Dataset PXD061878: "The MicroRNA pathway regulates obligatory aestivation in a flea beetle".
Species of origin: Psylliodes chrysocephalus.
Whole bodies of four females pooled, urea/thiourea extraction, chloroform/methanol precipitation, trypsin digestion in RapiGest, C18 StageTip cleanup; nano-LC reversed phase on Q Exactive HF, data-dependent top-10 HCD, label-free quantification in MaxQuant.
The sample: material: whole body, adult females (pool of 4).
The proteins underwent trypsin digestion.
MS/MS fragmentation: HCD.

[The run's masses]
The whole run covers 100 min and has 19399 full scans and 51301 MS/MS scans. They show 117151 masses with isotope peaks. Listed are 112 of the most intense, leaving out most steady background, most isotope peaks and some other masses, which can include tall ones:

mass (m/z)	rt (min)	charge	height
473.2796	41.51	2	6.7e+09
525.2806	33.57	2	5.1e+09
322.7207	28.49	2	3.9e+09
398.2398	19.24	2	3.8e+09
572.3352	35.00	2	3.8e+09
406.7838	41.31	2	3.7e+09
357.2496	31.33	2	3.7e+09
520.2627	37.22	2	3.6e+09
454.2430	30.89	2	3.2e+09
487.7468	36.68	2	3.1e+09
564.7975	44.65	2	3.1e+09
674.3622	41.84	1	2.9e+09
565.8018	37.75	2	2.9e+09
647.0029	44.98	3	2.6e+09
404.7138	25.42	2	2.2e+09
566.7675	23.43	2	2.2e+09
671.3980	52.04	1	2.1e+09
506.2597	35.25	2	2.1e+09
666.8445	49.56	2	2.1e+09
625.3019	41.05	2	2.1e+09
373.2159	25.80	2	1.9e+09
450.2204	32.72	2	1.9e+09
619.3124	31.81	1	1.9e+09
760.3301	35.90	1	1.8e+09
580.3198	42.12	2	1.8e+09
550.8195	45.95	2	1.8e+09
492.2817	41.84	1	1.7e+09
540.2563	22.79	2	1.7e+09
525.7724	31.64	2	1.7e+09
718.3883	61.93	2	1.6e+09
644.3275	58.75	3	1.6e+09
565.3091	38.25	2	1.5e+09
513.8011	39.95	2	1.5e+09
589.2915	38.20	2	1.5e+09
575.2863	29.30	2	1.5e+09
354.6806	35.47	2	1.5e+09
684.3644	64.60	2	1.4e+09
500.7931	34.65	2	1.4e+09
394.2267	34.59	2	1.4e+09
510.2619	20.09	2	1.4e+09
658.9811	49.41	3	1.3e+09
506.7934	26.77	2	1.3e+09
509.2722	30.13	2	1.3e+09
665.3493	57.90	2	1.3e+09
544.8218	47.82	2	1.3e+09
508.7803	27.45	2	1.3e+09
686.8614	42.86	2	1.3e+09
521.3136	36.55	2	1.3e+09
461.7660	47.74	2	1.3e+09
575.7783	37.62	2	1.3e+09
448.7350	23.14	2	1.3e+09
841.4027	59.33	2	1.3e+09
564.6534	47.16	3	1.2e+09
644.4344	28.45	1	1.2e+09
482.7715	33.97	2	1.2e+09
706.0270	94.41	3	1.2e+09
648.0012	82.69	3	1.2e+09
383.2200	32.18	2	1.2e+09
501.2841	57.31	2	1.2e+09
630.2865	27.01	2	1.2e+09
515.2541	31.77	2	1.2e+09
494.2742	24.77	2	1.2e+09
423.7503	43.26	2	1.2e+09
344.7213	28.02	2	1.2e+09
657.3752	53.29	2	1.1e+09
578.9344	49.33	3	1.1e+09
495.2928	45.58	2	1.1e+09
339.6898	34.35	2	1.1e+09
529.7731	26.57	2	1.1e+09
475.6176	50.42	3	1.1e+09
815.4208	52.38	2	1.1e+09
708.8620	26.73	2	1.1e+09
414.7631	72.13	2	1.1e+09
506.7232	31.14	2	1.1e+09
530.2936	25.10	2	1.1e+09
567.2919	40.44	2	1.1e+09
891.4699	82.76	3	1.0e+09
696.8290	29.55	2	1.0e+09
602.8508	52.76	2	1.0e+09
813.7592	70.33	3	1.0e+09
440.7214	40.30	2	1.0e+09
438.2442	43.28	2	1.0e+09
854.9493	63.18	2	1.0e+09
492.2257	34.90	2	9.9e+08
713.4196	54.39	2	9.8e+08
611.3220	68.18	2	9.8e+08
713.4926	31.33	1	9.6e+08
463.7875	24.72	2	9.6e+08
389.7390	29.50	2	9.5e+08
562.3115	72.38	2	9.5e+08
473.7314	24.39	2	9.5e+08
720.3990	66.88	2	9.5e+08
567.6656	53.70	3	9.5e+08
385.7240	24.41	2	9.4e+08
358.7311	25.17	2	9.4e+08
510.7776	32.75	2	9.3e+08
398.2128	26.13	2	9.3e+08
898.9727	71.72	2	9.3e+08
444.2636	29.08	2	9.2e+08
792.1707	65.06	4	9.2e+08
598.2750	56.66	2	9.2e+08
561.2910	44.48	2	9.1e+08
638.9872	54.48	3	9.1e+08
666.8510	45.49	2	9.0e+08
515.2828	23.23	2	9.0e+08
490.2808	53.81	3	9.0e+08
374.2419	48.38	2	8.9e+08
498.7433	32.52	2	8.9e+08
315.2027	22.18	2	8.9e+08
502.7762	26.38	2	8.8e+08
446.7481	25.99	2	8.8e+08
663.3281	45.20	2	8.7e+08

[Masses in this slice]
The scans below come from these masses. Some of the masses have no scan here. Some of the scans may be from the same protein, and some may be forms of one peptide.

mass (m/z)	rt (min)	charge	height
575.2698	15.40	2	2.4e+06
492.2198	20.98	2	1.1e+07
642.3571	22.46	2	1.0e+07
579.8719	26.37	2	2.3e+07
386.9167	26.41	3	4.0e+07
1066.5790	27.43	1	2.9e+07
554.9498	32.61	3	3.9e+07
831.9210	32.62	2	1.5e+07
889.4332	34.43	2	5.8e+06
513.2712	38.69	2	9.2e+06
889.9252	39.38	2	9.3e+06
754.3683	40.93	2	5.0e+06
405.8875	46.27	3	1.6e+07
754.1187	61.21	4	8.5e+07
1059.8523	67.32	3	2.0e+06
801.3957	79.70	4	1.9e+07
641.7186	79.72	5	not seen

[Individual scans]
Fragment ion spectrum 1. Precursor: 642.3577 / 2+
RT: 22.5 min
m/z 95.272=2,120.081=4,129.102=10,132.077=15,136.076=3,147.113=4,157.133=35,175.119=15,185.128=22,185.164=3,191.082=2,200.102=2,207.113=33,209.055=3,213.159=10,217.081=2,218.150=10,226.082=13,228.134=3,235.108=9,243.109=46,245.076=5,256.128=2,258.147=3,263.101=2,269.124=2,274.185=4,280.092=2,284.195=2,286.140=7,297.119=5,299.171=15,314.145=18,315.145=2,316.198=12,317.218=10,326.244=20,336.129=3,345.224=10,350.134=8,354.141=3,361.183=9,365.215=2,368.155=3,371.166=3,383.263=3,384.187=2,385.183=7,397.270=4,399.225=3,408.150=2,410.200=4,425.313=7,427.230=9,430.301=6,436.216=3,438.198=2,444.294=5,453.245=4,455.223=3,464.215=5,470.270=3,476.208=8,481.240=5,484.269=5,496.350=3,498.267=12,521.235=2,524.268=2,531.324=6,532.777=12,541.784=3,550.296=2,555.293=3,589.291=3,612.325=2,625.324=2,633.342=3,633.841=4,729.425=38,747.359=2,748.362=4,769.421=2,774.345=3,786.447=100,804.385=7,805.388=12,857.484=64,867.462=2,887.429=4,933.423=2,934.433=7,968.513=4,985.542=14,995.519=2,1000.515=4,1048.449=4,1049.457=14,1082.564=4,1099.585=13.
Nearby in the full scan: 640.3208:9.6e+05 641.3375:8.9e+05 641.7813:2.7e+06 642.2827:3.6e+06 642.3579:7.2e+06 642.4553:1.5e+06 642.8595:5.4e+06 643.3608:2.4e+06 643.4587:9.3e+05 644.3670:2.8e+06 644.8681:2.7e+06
Possible peptides:
1) AINQAGPTSVAVR | 0.99
What each peak is: a2 at 157.133, y1 at 175.119, b2 at 185.128, QA internal at 200.102, IN internal at 228.134, NQ internal at 243.109, GPT internal at 256.128, SVA internal at 258.147, y2 at 274.185, PTS internal at 286.140, b3 at 299.171, NQA internal at 314.145, y3 at 345.224, y7++ at 365.215, NQAG internal at 371.166, b4-NH3 at 410.200, b4 at 427.230, y4 at 444.294, a5 at 470.270, b5-NH3 at 481.240, y10-H2O++ at 484.269, b5 at 498.267, y5 at 531.324, y11-NH3++ at 541.784, y11++ at 550.296, b6 at 555.293, precursor-NH3++ at 633.841, y7 at 729.425, y8-NH3 at 769.421, y8 at 786.447, y9 at 857.484, y10-NH3 at 968.513, y10 at 985.542, y11-NH3 at 1082.564, y11 at 1099.585
Further peaks fit a co-eluting peptide: SFDEGGTIDGER, charge 2, m/z 641.78; its peaks: b2 at 235.108, b3 at 350.134, y3 at 361.183, y4 at 476.208, y5 at 589.291, y7 at 747.359, y8 at 804.385, y9 at 933.423, y10 at 1048.449

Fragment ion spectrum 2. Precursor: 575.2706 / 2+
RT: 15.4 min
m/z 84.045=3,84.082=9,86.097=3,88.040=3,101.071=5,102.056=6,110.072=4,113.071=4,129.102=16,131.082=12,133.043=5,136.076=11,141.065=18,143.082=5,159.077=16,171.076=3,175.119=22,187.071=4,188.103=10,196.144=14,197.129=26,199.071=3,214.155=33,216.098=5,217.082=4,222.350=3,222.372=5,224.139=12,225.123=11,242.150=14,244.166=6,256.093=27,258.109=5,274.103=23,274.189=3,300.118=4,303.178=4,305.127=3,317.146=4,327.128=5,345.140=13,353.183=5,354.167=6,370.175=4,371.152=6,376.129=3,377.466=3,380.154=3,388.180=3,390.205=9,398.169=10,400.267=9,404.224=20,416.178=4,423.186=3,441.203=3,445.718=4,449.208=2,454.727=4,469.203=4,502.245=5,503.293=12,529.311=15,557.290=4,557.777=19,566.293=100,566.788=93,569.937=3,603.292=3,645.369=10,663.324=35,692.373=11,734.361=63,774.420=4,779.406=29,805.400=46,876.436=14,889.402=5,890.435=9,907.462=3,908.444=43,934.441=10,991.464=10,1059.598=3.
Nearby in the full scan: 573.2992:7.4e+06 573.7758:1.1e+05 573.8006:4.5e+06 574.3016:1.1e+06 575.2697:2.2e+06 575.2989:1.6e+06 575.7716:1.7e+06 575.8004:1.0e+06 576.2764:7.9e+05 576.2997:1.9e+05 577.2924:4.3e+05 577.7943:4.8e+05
Possible peptides:
1) GTDAAAC[+57.0215]VTQR | 0.99
What each peak is: imm. Q-NH3 at 84.045, imm. D at 88.040, imm. Q at 101.071, a2 at 131.082, imm. C(cam) at 133.043, b2-H2O at 141.065, b2 at 159.077, y1 at 175.119, b3-H2O at 256.093, DAA internal at 258.109, b3 at 274.103, y2 at 303.178, a4 at 317.146, b4-H2O at 327.128, b4 at 345.140, a5 at 388.180, b5-H2O at 398.169, y3 at 404.224, b5 at 416.178, b6-H2O at 469.203, y4 at 503.293, y5 at 663.324, y6 at 734.361, y7 at 805.400, y8 at 876.436, y9 at 991.464

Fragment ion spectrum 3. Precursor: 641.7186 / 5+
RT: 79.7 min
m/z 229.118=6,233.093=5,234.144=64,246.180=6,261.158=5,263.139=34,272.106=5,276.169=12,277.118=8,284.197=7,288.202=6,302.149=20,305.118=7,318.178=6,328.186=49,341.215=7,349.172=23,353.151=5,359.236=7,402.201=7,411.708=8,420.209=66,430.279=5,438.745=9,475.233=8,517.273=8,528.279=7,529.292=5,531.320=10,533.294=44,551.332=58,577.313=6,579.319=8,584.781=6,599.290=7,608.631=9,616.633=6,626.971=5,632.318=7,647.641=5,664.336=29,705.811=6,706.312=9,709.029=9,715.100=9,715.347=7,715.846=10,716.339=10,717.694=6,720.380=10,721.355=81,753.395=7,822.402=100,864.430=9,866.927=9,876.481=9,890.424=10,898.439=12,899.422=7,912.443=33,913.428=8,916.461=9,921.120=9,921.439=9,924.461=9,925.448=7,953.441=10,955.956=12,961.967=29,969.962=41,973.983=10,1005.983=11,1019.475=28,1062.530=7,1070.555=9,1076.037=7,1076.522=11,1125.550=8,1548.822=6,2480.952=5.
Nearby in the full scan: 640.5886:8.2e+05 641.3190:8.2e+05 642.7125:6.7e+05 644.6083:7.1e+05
Possible peptides:
1) LVDPSTITHLFQLTEHTGC[+57.0215]VMTGMIADSK with an M+2 precursor | 0.90
What each peak is: MT internal at 233.093, y2 at 234.144, LF internal at 261.158, b3 at 328.186, y3 at 349.172, y4-H2O at 402.201, y8++ at 411.708, y4 at 420.209, y5 at 533.294, y6 at 664.336, b19+++ at 717.694, y7 at 721.355, y8 at 822.402, y9 at 953.441, b28+++ at 1019.475, b19++ at 1076.037, b20++ at 1125.550, b14-H2O at 1548.822

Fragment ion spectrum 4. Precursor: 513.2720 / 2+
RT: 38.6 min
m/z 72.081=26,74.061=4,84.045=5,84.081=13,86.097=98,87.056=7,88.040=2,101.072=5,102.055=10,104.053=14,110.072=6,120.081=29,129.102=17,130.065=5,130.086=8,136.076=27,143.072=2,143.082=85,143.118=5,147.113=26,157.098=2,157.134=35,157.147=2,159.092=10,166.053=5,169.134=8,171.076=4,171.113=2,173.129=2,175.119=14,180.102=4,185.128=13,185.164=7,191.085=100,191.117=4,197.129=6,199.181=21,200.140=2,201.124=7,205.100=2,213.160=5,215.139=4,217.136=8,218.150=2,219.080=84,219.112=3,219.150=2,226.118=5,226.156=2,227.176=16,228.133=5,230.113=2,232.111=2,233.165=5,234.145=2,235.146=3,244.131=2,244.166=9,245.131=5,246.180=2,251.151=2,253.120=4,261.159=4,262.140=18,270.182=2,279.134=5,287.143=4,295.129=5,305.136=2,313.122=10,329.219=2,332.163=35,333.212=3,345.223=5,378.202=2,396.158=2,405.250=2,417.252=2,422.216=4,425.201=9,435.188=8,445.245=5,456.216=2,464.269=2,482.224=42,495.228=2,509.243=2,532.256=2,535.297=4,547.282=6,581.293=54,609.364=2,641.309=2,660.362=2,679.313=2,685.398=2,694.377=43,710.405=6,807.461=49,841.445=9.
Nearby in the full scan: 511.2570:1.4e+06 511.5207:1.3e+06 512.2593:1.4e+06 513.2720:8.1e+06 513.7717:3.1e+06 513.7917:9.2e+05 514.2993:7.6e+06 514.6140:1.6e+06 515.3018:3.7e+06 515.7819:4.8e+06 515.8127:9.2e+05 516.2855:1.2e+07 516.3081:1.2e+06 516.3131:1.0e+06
Possible peptides:
1) SMLLVGYDK | 0.99
What each peak is: imm. V at 72.081, imm. K-NH3 at 84.081, imm. L/I at 86.097, imm. D at 88.040, imm. M at 104.053, y1-H2O at 129.102, y1-NH3 at 130.086, imm. Y at 136.076, y1 at 147.113, VG internal at 157.098, LV-CO internal at 185.164, a2 at 191.085, LL-CO internal at 199.181, LV internal at 213.160, ML-CO internal at 217.136, b2 at 219.080, LL internal at 227.176, y2-H2O at 244.131, ML internal at 245.131, y2 at 262.140, LVG internal at 270.182, b3 at 332.163, a4 at 417.252, y3 at 425.201, VGYD internal at 435.188, b4 at 445.245, y4 at 482.224, y5 at 581.293, y6 at 694.377, y7 at 807.461

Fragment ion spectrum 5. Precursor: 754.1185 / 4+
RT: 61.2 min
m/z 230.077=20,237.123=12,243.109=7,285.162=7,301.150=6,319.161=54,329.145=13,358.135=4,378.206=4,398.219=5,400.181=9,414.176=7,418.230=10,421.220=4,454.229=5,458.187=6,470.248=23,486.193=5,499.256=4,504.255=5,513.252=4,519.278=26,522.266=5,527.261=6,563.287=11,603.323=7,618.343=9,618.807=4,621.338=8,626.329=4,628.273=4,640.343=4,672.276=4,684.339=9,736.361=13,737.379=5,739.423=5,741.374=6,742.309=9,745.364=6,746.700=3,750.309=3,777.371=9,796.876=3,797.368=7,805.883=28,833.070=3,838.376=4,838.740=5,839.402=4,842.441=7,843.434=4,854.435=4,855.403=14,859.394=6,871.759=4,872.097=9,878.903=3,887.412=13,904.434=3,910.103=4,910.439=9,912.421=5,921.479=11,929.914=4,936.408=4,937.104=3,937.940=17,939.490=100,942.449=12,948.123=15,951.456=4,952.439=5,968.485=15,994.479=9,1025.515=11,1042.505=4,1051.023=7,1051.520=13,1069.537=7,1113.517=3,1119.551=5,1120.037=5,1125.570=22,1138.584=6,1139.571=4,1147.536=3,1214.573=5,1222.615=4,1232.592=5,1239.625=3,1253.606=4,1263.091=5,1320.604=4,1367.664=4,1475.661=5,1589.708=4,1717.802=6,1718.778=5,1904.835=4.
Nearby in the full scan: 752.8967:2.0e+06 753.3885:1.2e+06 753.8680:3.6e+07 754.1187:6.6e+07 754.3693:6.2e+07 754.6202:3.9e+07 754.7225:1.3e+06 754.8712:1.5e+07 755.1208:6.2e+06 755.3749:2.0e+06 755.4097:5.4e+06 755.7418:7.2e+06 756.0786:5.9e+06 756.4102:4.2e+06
Possible peptides: unknown

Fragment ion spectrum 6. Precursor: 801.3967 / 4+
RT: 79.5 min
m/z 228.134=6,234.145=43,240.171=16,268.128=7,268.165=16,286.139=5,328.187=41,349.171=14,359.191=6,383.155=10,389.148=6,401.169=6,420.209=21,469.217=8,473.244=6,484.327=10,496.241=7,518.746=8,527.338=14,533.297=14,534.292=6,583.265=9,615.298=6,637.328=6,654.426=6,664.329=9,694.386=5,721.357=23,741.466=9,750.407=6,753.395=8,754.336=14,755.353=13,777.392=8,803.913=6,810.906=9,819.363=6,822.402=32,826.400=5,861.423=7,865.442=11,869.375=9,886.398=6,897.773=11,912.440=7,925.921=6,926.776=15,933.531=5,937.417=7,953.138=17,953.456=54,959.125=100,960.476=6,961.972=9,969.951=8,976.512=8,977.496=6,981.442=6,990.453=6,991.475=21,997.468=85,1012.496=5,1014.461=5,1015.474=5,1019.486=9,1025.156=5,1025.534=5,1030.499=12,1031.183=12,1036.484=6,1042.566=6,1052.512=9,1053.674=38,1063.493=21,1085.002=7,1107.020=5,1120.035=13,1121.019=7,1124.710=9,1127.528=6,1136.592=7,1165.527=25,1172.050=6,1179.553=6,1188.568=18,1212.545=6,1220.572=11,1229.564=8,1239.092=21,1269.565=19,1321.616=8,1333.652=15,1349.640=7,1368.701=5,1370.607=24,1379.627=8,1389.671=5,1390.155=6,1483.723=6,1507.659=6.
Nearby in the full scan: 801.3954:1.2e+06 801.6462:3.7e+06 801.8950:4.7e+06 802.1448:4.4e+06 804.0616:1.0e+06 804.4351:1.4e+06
Possible peptides:
1) LVDPSTITHLFQLTEHTGC[+57.0215]VMTGMIADSK | 0.99
What each peak is: y2 at 234.145, PST-H2O internal at 268.128, PST internal at 286.139, b3 at 328.187, y3 at 349.171, DPST internal at 401.169, y4 at 420.209, y5 at 533.297, PSTITH internal at 637.328, y6 at 664.329, y7 at 721.357, y14++ at 754.336, y8 at 822.402, y22+++ at 826.400, y16++ at 869.375, y24+++ at 897.773, y17++ at 925.921, y25+++ at 926.776, y9 at 953.456, y26+++ at 959.125, y18-NH3++ at 981.442, y27+++ at 997.468, b28+++ at 1019.486, y28+++ at 1030.499, y10 at 1052.512, y19++ at 1063.493, y20++ at 1120.035, y21-H2O++ at 1179.553, y21++ at 1188.568, y11 at 1212.545, y22++ at 1239.092, y12 at 1269.565, y13 at 1370.607, y25++ at 1389.671, y14 at 1507.659

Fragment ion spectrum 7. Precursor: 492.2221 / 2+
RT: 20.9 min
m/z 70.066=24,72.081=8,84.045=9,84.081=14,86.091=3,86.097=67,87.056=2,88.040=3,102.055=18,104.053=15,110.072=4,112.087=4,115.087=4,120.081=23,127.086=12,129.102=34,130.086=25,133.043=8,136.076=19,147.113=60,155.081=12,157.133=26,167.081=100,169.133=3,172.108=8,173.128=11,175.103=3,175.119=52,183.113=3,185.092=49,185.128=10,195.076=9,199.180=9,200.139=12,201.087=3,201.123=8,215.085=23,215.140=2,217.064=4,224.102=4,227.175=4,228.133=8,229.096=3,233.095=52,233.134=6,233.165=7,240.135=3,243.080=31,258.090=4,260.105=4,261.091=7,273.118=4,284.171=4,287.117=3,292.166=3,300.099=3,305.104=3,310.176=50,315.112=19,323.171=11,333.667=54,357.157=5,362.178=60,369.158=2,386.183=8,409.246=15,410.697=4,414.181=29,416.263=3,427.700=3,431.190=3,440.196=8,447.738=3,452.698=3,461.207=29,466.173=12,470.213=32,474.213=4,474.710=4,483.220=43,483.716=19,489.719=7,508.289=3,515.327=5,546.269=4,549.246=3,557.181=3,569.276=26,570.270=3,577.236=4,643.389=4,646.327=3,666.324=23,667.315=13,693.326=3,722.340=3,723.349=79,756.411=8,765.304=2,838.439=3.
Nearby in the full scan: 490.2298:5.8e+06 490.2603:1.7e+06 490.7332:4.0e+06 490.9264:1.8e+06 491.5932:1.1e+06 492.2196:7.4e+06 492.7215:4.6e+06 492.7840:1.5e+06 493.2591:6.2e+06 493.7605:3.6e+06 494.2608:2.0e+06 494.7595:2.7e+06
Possible peptides:
1) EMGPC[+57.0215]VYK | 0.99
What each peak is: imm. P at 70.066, imm. V at 72.081, imm. E-H2O at 84.045, imm. K-NH3 at 84.081, a1 at 102.055, imm. M at 104.053, GP-CO internal at 127.086, y1-H2O at 129.102, y1-NH3 at 130.086, imm. C(cam) at 133.043, imm. Y at 136.076, y1 at 147.113, GP internal at 155.081, a2 at 233.095, b2-H2O at 243.080, PC[+57.0215] internal at 258.090, C[+57.0215]V internal at 260.105, b2 at 261.091, y2-H2O at 292.166, b3-H2O at 300.099, y2 at 310.176, GPC[+57.0215] internal at 315.112, y5++ at 333.667, PC[+57.0215]V internal at 357.157, y6++ at 362.178, y3 at 409.246, GPC[+57.0215]V internal at 414.181, y7++ at 427.700, precursor-H2O++ at 483.220, b5-H2O at 557.181, y4 at 569.276, y5 at 666.324, y6 at 723.349

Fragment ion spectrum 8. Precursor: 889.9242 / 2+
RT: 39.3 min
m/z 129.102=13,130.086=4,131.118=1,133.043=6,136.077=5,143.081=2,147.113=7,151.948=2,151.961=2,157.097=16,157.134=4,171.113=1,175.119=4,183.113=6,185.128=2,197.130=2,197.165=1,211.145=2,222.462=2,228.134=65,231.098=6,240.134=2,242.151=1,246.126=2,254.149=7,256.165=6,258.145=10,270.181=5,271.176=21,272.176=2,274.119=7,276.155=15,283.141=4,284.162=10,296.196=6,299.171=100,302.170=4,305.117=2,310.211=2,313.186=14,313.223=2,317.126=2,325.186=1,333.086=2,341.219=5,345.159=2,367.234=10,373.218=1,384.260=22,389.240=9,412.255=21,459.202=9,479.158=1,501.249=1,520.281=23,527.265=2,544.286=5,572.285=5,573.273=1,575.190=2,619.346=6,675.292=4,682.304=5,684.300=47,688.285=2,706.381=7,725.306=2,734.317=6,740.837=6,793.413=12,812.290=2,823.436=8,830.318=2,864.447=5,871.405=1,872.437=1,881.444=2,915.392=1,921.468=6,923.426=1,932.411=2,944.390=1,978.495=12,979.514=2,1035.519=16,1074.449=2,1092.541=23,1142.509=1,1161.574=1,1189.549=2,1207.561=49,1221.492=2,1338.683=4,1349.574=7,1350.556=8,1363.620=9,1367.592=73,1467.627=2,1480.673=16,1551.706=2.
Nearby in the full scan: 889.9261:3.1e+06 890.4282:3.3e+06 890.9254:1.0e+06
Possible peptides:
1) GVAAIC[+57.0215]N[+0.9840]GGGGASSVMIEK | 0.99
What each peak is: a2 at 129.102, y1-NH3 at 130.086, imm. C(cam) at 133.043, AA internal at 143.081, y1 at 147.113, b2 at 157.097, AI-CO internal at 157.134, VA internal at 171.113, AI internal at 185.128, b3 at 228.134, VAA internal at 242.151, AAI internal at 256.165, y2-H2O at 258.145, a4 at 271.176, y2 at 276.155, b4 at 299.171, C[+57.0215]N[+0.9840]G internal at 333.086, AIC[+57.0215] internal at 345.159, a5 at 384.260, y3 at 389.240, b5 at 412.255, y4 at 520.281, b6 at 572.285, y5 at 619.346, y14-H2O++ at 675.292, y14++ at 684.300, y6 at 706.381, y15++ at 740.837, y7 at 793.413, y8 at 864.447, b11 at 915.392, y9 at 921.468, y10 at 978.495, y11 at 1035.519, y12 at 1092.541, y13-H2O at 1189.549, y13 at 1207.561, y14-H2O at 1349.574, y14-NH3 at 1350.556, y14 at 1367.592, y15 at 1480.673, y16 at 1551.706

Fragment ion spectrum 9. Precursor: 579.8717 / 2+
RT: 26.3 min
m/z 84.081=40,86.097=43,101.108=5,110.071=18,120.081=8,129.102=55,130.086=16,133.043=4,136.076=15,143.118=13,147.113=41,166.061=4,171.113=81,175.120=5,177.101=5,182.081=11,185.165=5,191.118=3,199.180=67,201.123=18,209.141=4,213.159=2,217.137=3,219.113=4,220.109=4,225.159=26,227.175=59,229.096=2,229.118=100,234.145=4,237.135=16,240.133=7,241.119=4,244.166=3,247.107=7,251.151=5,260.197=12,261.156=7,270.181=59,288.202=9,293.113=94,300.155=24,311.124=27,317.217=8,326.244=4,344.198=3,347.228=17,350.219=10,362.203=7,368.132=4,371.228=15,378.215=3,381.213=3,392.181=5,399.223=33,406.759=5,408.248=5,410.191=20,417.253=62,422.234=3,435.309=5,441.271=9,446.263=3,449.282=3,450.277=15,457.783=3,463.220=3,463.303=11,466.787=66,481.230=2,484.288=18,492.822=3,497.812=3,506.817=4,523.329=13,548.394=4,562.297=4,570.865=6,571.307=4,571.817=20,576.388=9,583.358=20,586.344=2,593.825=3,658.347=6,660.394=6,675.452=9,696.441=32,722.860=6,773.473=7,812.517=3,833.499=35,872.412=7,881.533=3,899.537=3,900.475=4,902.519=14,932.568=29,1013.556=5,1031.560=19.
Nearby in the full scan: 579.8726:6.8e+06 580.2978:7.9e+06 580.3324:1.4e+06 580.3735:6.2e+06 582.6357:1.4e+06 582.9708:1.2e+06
Possible peptides:
1) LIVHLVHSLK | 0.99
What each peak is: imm. K-NH3 at 84.081, imm. L/I at 86.097, imm. K at 101.108, imm. H at 110.071, y1-H2O at 129.102, y1-NH3 at 130.086, y1 at 147.113, IV-CO internal at 185.165, a2 at 199.180, SL internal at 201.123, VH-CO internal at 209.141, IV internal at 213.159, b2 at 227.175, VH internal at 237.135, HL internal at 251.151, y2 at 260.197, b3 at 326.244, y3 at 347.228, IVH internal at 350.219, b7++ at 406.759, y7-H2O++ at 408.248, y7++ at 417.253, a4 at 435.309, b8-H2O++ at 441.271, b8++ at 450.277, y8-H2O++ at 457.783, b4 at 463.303, y8++ at 466.787, y4 at 484.288, b9-H2O++ at 497.812, b9++ at 506.817, y9++ at 523.329, a5 at 548.394, precursor-H2O++ at 570.865, b5 at 576.388, y5 at 583.358, b6 at 675.452, y6 at 696.441, b7 at 812.517, y7 at 833.499, b8-H2O at 881.533, b8 at 899.537, y8 at 932.568

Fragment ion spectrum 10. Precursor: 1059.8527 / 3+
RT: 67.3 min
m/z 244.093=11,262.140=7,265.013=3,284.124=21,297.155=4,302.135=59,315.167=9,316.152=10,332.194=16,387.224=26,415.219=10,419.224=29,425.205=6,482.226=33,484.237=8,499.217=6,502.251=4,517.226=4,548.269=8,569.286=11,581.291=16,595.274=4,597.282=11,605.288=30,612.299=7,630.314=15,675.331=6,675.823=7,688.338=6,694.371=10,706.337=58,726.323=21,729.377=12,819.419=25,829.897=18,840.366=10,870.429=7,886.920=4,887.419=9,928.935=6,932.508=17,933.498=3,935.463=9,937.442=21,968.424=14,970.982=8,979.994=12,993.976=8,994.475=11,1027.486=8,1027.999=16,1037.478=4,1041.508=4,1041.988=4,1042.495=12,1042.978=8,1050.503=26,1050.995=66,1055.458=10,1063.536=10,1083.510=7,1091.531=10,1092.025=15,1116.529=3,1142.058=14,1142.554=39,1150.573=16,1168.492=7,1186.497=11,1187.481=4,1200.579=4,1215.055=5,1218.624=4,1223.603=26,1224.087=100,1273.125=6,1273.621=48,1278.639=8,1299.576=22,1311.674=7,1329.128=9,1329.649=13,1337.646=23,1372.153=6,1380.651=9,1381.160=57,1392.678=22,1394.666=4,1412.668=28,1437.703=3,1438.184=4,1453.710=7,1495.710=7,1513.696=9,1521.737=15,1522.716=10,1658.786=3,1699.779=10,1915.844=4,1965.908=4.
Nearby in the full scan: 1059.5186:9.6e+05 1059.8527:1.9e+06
Possible peptides:
1) VSDISQVYTQN[+0.9840]AEMRPLGC[+57.0215]SMLLVGYDK with an M+2 precursor | 0.70
2) VSDISQVYTQ[+0.9840]NAEMRPLGC[+57.0215]SMLLVGYDK with an M+2 precursor | 0.20
What each peak is for the leading candidate: y2 at 262.140, b3-H2O at 284.124, SQV-H2O internal at 297.155, b3 at 302.135, SQV internal at 315.167, SDI internal at 316.152, a4 at 387.224, b4 at 415.219, y3 at 425.205, y4 at 482.226, b5-H2O at 484.237, b5 at 502.251, y5 at 581.291, b6-H2O at 612.299, b6 at 630.314, y6 at 694.371, b7 at 729.377, y15++ at 870.429, y18++ at 1027.999, y19-NH3++ at 1083.510, y19++ at 1092.025, y20++ at 1142.554, y21-H2O++ at 1215.055, y21++ at 1224.087, y22++ at 1273.621, y23-NH3++ at 1329.128, y23++ at 1337.646, y24-H2O++ at 1372.153, y24++ at 1381.160, y25++ at 1437.703

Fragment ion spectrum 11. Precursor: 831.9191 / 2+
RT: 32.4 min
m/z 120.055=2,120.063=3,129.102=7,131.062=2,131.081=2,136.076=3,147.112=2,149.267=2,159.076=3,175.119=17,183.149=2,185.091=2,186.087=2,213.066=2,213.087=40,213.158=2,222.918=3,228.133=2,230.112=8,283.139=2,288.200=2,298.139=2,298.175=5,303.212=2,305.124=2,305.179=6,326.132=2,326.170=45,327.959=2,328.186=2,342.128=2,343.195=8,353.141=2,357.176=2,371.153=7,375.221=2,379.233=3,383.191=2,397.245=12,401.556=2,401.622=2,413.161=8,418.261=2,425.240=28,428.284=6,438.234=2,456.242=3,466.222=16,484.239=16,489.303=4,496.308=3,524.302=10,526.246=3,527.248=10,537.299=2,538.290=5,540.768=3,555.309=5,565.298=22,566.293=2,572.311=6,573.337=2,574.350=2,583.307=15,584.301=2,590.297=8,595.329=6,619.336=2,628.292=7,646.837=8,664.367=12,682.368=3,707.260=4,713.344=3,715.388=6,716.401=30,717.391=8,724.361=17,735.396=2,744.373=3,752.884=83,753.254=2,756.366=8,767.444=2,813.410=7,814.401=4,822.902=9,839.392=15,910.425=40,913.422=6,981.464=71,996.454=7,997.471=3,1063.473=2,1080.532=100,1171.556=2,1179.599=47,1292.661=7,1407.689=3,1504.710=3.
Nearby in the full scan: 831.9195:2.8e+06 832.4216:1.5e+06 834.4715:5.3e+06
Possible peptides:
1) GTPDLVVAADEEYKR | 0.99
What each peak is: a2 at 131.081, imm. Y at 136.076, b2 at 159.076, y1 at 175.119, PD-CO internal at 185.091, PD internal at 213.087, LV internal at 213.158, a3 at 228.133, y2 at 303.212, PDL internal at 326.170, DLV internal at 328.186, b4-H2O at 353.141, VAAD internal at 357.176, b4 at 371.153, PDLV internal at 425.240, a5 at 456.242, b5-H2O at 466.222, b5 at 484.239, PDLVV internal at 524.302, y9++ at 540.768, a6 at 555.309, b6-H2O at 565.298, b6 at 583.307, y10++ at 590.297, y11++ at 646.837, b7-H2O at 664.367, b7 at 682.368, y5 at 724.361, b8-H2O at 735.396, y13-NH3++ at 744.373, y13++ at 752.884, precursor-H2O++ at 822.902, y6 at 839.392, y7 at 910.425, y8 at 981.464, y9 at 1080.532, y10 at 1179.599, y11 at 1292.661, y12 at 1407.689

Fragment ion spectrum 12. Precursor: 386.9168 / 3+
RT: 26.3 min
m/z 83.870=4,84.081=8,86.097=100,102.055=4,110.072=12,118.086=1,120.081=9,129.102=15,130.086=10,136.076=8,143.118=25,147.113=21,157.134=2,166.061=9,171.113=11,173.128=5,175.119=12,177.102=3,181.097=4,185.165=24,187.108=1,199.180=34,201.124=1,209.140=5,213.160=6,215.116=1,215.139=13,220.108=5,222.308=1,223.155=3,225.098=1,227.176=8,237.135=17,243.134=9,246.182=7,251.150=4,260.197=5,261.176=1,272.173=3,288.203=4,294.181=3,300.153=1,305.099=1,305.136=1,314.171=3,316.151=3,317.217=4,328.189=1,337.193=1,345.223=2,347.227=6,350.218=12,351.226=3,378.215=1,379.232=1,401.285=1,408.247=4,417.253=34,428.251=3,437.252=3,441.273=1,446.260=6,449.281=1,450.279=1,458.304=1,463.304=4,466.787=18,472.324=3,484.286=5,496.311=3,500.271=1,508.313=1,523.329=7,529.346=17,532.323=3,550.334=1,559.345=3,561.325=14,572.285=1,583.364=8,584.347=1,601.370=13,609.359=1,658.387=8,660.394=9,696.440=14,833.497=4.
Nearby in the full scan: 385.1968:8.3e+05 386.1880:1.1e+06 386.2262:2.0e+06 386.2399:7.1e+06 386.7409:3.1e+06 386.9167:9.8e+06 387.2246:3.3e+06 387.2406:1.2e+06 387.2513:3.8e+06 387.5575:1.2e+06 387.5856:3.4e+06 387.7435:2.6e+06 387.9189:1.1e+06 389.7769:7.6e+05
The same neutral mass as scan 9, at another charge and at about the same time. Recurring here: scan 9's y2, y3, y4, y6, y7, y7++, y8++ and y9++.
Possible peptides:
1) LIVHLVHSLK | 0.99
What each peak is: imm. K-NH3 at 84.081, imm. L/I at 86.097, imm. H at 110.072, y1-H2O at 129.102, y1-NH3 at 130.086, y1 at 147.113, SL-CO internal at 173.128, IV-CO internal at 185.165, a2 at 199.180, SL internal at 201.124, VH-CO internal at 209.140, IV internal at 213.160, HL-CO internal at 223.155, HS internal at 225.098, b2 at 227.176, VH internal at 237.135, HL internal at 251.150, y2 at 260.197, y3 at 347.227, IVH internal at 350.218, y7-H2O++ at 408.247, y7++ at 417.253, LVHS internal at 437.252, b8-H2O++ at 441.273, b8++ at 450.279, b4 at 463.304, y8++ at 466.787, y4 at 484.286, y9++ at 523.329, y6 at 696.440, y7 at 833.497

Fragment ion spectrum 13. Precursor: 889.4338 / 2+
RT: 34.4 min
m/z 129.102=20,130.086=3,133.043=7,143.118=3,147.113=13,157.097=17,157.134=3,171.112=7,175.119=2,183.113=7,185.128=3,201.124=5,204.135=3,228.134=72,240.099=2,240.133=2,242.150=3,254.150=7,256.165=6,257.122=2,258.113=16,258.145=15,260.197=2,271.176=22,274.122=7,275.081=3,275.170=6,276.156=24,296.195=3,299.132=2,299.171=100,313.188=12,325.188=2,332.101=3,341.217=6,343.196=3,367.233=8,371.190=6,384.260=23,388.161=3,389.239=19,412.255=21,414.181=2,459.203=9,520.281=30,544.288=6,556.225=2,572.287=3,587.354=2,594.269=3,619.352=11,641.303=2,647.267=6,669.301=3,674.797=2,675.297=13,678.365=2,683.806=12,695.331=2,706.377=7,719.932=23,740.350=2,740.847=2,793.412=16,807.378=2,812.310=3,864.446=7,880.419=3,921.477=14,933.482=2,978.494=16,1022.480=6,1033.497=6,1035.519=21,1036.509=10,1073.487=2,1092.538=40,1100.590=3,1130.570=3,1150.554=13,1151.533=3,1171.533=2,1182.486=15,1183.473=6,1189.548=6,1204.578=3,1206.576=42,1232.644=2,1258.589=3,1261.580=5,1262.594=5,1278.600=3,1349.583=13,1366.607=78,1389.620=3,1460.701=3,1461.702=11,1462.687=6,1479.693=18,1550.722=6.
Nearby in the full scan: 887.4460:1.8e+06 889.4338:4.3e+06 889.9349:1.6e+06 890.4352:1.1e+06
Relative to scan 8, the neutral mass is about 0.98 Da lighter. Recurring here: that scan's y5, y6, y7, y8, y9, y10, y11 and y12. Shifted by that mass, divided by the ion's charge: that scan's y13 to 1206.576, y14 to 1366.607, y14++ to 683.806, y15 to 1479.693, y15++ to 740.350.
Possible peptides:
1) GVAAIC[+57.0215]NGGGGASSVMIEK | 0.99
What each peak is: a2 at 129.102, y1-NH3 at 130.086, imm. C(cam) at 133.043, VA-CO internal at 143.118, y1 at 147.113, b2 at 157.097, AI-CO internal at 157.134, VA internal at 171.112, AI internal at 185.128, b3 at 228.134, VAA internal at 242.150, AAI internal at 256.165, y2-H2O at 258.145, a4 at 271.176, IC[+57.0215] internal at 274.122, C[+57.0215]N internal at 275.081, y2 at 276.156, b4 at 299.171, C[+57.0215]NG internal at 332.101, a5 at 384.260, y3 at 389.239, b5 at 412.255, AIC[+57.0215]N internal at 459.203, y4 at 520.281, a6 at 544.288, b6 at 572.287, y5 at 619.352, b7-NH3 at 669.301, y14-H2O++ at 674.797, y14-NH3++ at 675.297, y14++ at 683.806, y6 at 706.377, y15++ at 740.350, y15++ 13C at 740.847, y7 at 793.412, y8 at 864.446, precursor-H2O++ at 880.419, y9 at 921.477, y10 at 978.494, y11 at 1035.519, y12 at 1092.538, y13-NH3 at 1189.548, y13 at 1206.576, b15 at 1258.589, y14-NH3 at 1349.583, y14 at 1366.607, b16 at 1389.620, y15 at 1479.693, y16 at 1550.722

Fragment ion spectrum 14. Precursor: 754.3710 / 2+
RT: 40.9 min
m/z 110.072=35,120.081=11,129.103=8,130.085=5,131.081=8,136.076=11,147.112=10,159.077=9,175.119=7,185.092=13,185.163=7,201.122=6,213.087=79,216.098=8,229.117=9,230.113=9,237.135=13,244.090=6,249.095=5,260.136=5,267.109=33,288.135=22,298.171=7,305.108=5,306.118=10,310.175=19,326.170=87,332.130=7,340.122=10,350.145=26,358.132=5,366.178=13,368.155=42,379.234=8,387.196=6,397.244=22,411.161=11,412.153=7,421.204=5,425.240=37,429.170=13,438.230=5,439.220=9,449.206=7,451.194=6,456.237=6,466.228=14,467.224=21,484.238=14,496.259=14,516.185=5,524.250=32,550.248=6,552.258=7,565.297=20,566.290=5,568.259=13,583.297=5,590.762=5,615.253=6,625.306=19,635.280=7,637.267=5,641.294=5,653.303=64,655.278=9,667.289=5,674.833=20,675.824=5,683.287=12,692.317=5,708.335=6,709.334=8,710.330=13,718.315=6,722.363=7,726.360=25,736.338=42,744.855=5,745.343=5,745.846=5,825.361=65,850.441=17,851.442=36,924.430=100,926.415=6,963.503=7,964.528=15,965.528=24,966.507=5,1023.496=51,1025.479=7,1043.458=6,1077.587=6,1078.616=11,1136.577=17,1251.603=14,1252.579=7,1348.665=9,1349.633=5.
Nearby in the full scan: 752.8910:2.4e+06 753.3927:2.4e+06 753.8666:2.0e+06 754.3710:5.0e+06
Possible peptides:
1) GTPDLVVAADEEYK with an M+1 precursor | 0.99
What each peak is: y1-H2O at 129.103, y1-NH3 at 130.085, a2 at 131.081, imm. Y at 136.076, y1 at 147.112, b2 at 159.077, y2 at 310.175, PDL internal at 326.170, y3-H2O at 421.204, PDLV internal at 425.240, y3 at 439.220, b5-H2O at 466.228, b5 at 484.238, y4-H2O at 550.248, b6-H2O at 565.297, y4 at 568.259, y12++ at 674.833, y5 at 683.287, y7 at 825.361, y8 at 924.430, y9 at 1023.496, y10 at 1136.577, y11 at 1251.603, y12 at 1348.665

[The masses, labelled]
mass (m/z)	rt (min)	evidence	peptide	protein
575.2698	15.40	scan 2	GTDAAAC[+57.0215]VTQR	Proteasome subunit alpha type (A0A9P0CYB7)
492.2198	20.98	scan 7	EMGPC[+57.0215]VYK	Proteasome subunit alpha type (A0A9P0CYB7)
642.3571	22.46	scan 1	AINQAGPTSVAVR	Proteasome subunit alpha type (A0A9P0CYB7)
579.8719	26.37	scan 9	LIVHLVHSLK	acetyl-CoA C-acetyltransferase (A0A9P0CYT3)
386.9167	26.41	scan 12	LIVHLVHSLK	acetyl-CoA C-acetyltransferase (A0A9P0CYT3)
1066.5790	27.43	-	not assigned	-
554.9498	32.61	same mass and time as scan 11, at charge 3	GTPDLVVAADEEYKR	acetyl-CoA C-acetyltransferase (A0A9P0CYT3)
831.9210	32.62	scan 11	GTPDLVVAADEEYKR	acetyl-CoA C-acetyltransferase (A0A9P0CYT3)
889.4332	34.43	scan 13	GVAAIC[+57.0215]NGGGGASSVMIEK	acetyl-CoA C-acetyltransferase (A0A9P0CYT3)
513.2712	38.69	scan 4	SMLLVGYDK	Proteasome subunit alpha type (A0A9P0CYB7)
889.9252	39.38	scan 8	GVAAIC[+57.0215]N[+0.9840]GGGGASSVMIEK	acetyl-CoA C-acetyltransferase (A0A9P0CYT3)
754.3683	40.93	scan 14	GTPDLVVAADEEYK with an M+1 precursor	acetyl-CoA C-acetyltransferase (A0A9P0CYT3)
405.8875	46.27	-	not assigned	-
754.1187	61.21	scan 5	not assigned	-
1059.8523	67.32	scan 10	VSDISQVYTQN[+0.9840]AEMRPLGC[+57.0215]SMLLVGYDK with an M+2 precursor (uncertain)	Proteasome subunit alpha type (A0A9P0CYB7)
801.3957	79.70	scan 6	LVDPSTITHLFQLTEHTGC[+57.0215]VMTGMIADSK	Proteasome subunit alpha type (A0A9P0CYB7)
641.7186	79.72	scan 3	LVDPSTITHLFQLTEHTGC[+57.0215]VMTGMIADSK with an M+2 precursor	Proteasome subunit alpha type (A0A9P0CYB7)

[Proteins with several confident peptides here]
- Scans 1, 2, 3, 4, 6, 7 and 10: 6 peptides of Proteasome subunit alpha type (PSYICH_LOCUS7971, A0A9P0CYB7). These scans cover residues 31-54, 60-88 and 118-153 of its 246 residues.
- Scans 8, 9, 11, 12, 13 and 14: 4 peptides of acetyl-CoA C-acetyltransferase (PSYICH_LOCUS9328, A0A9P0CYT3). These scans cover residues 227-241, 377-386 and 391-409 of its 410 residues.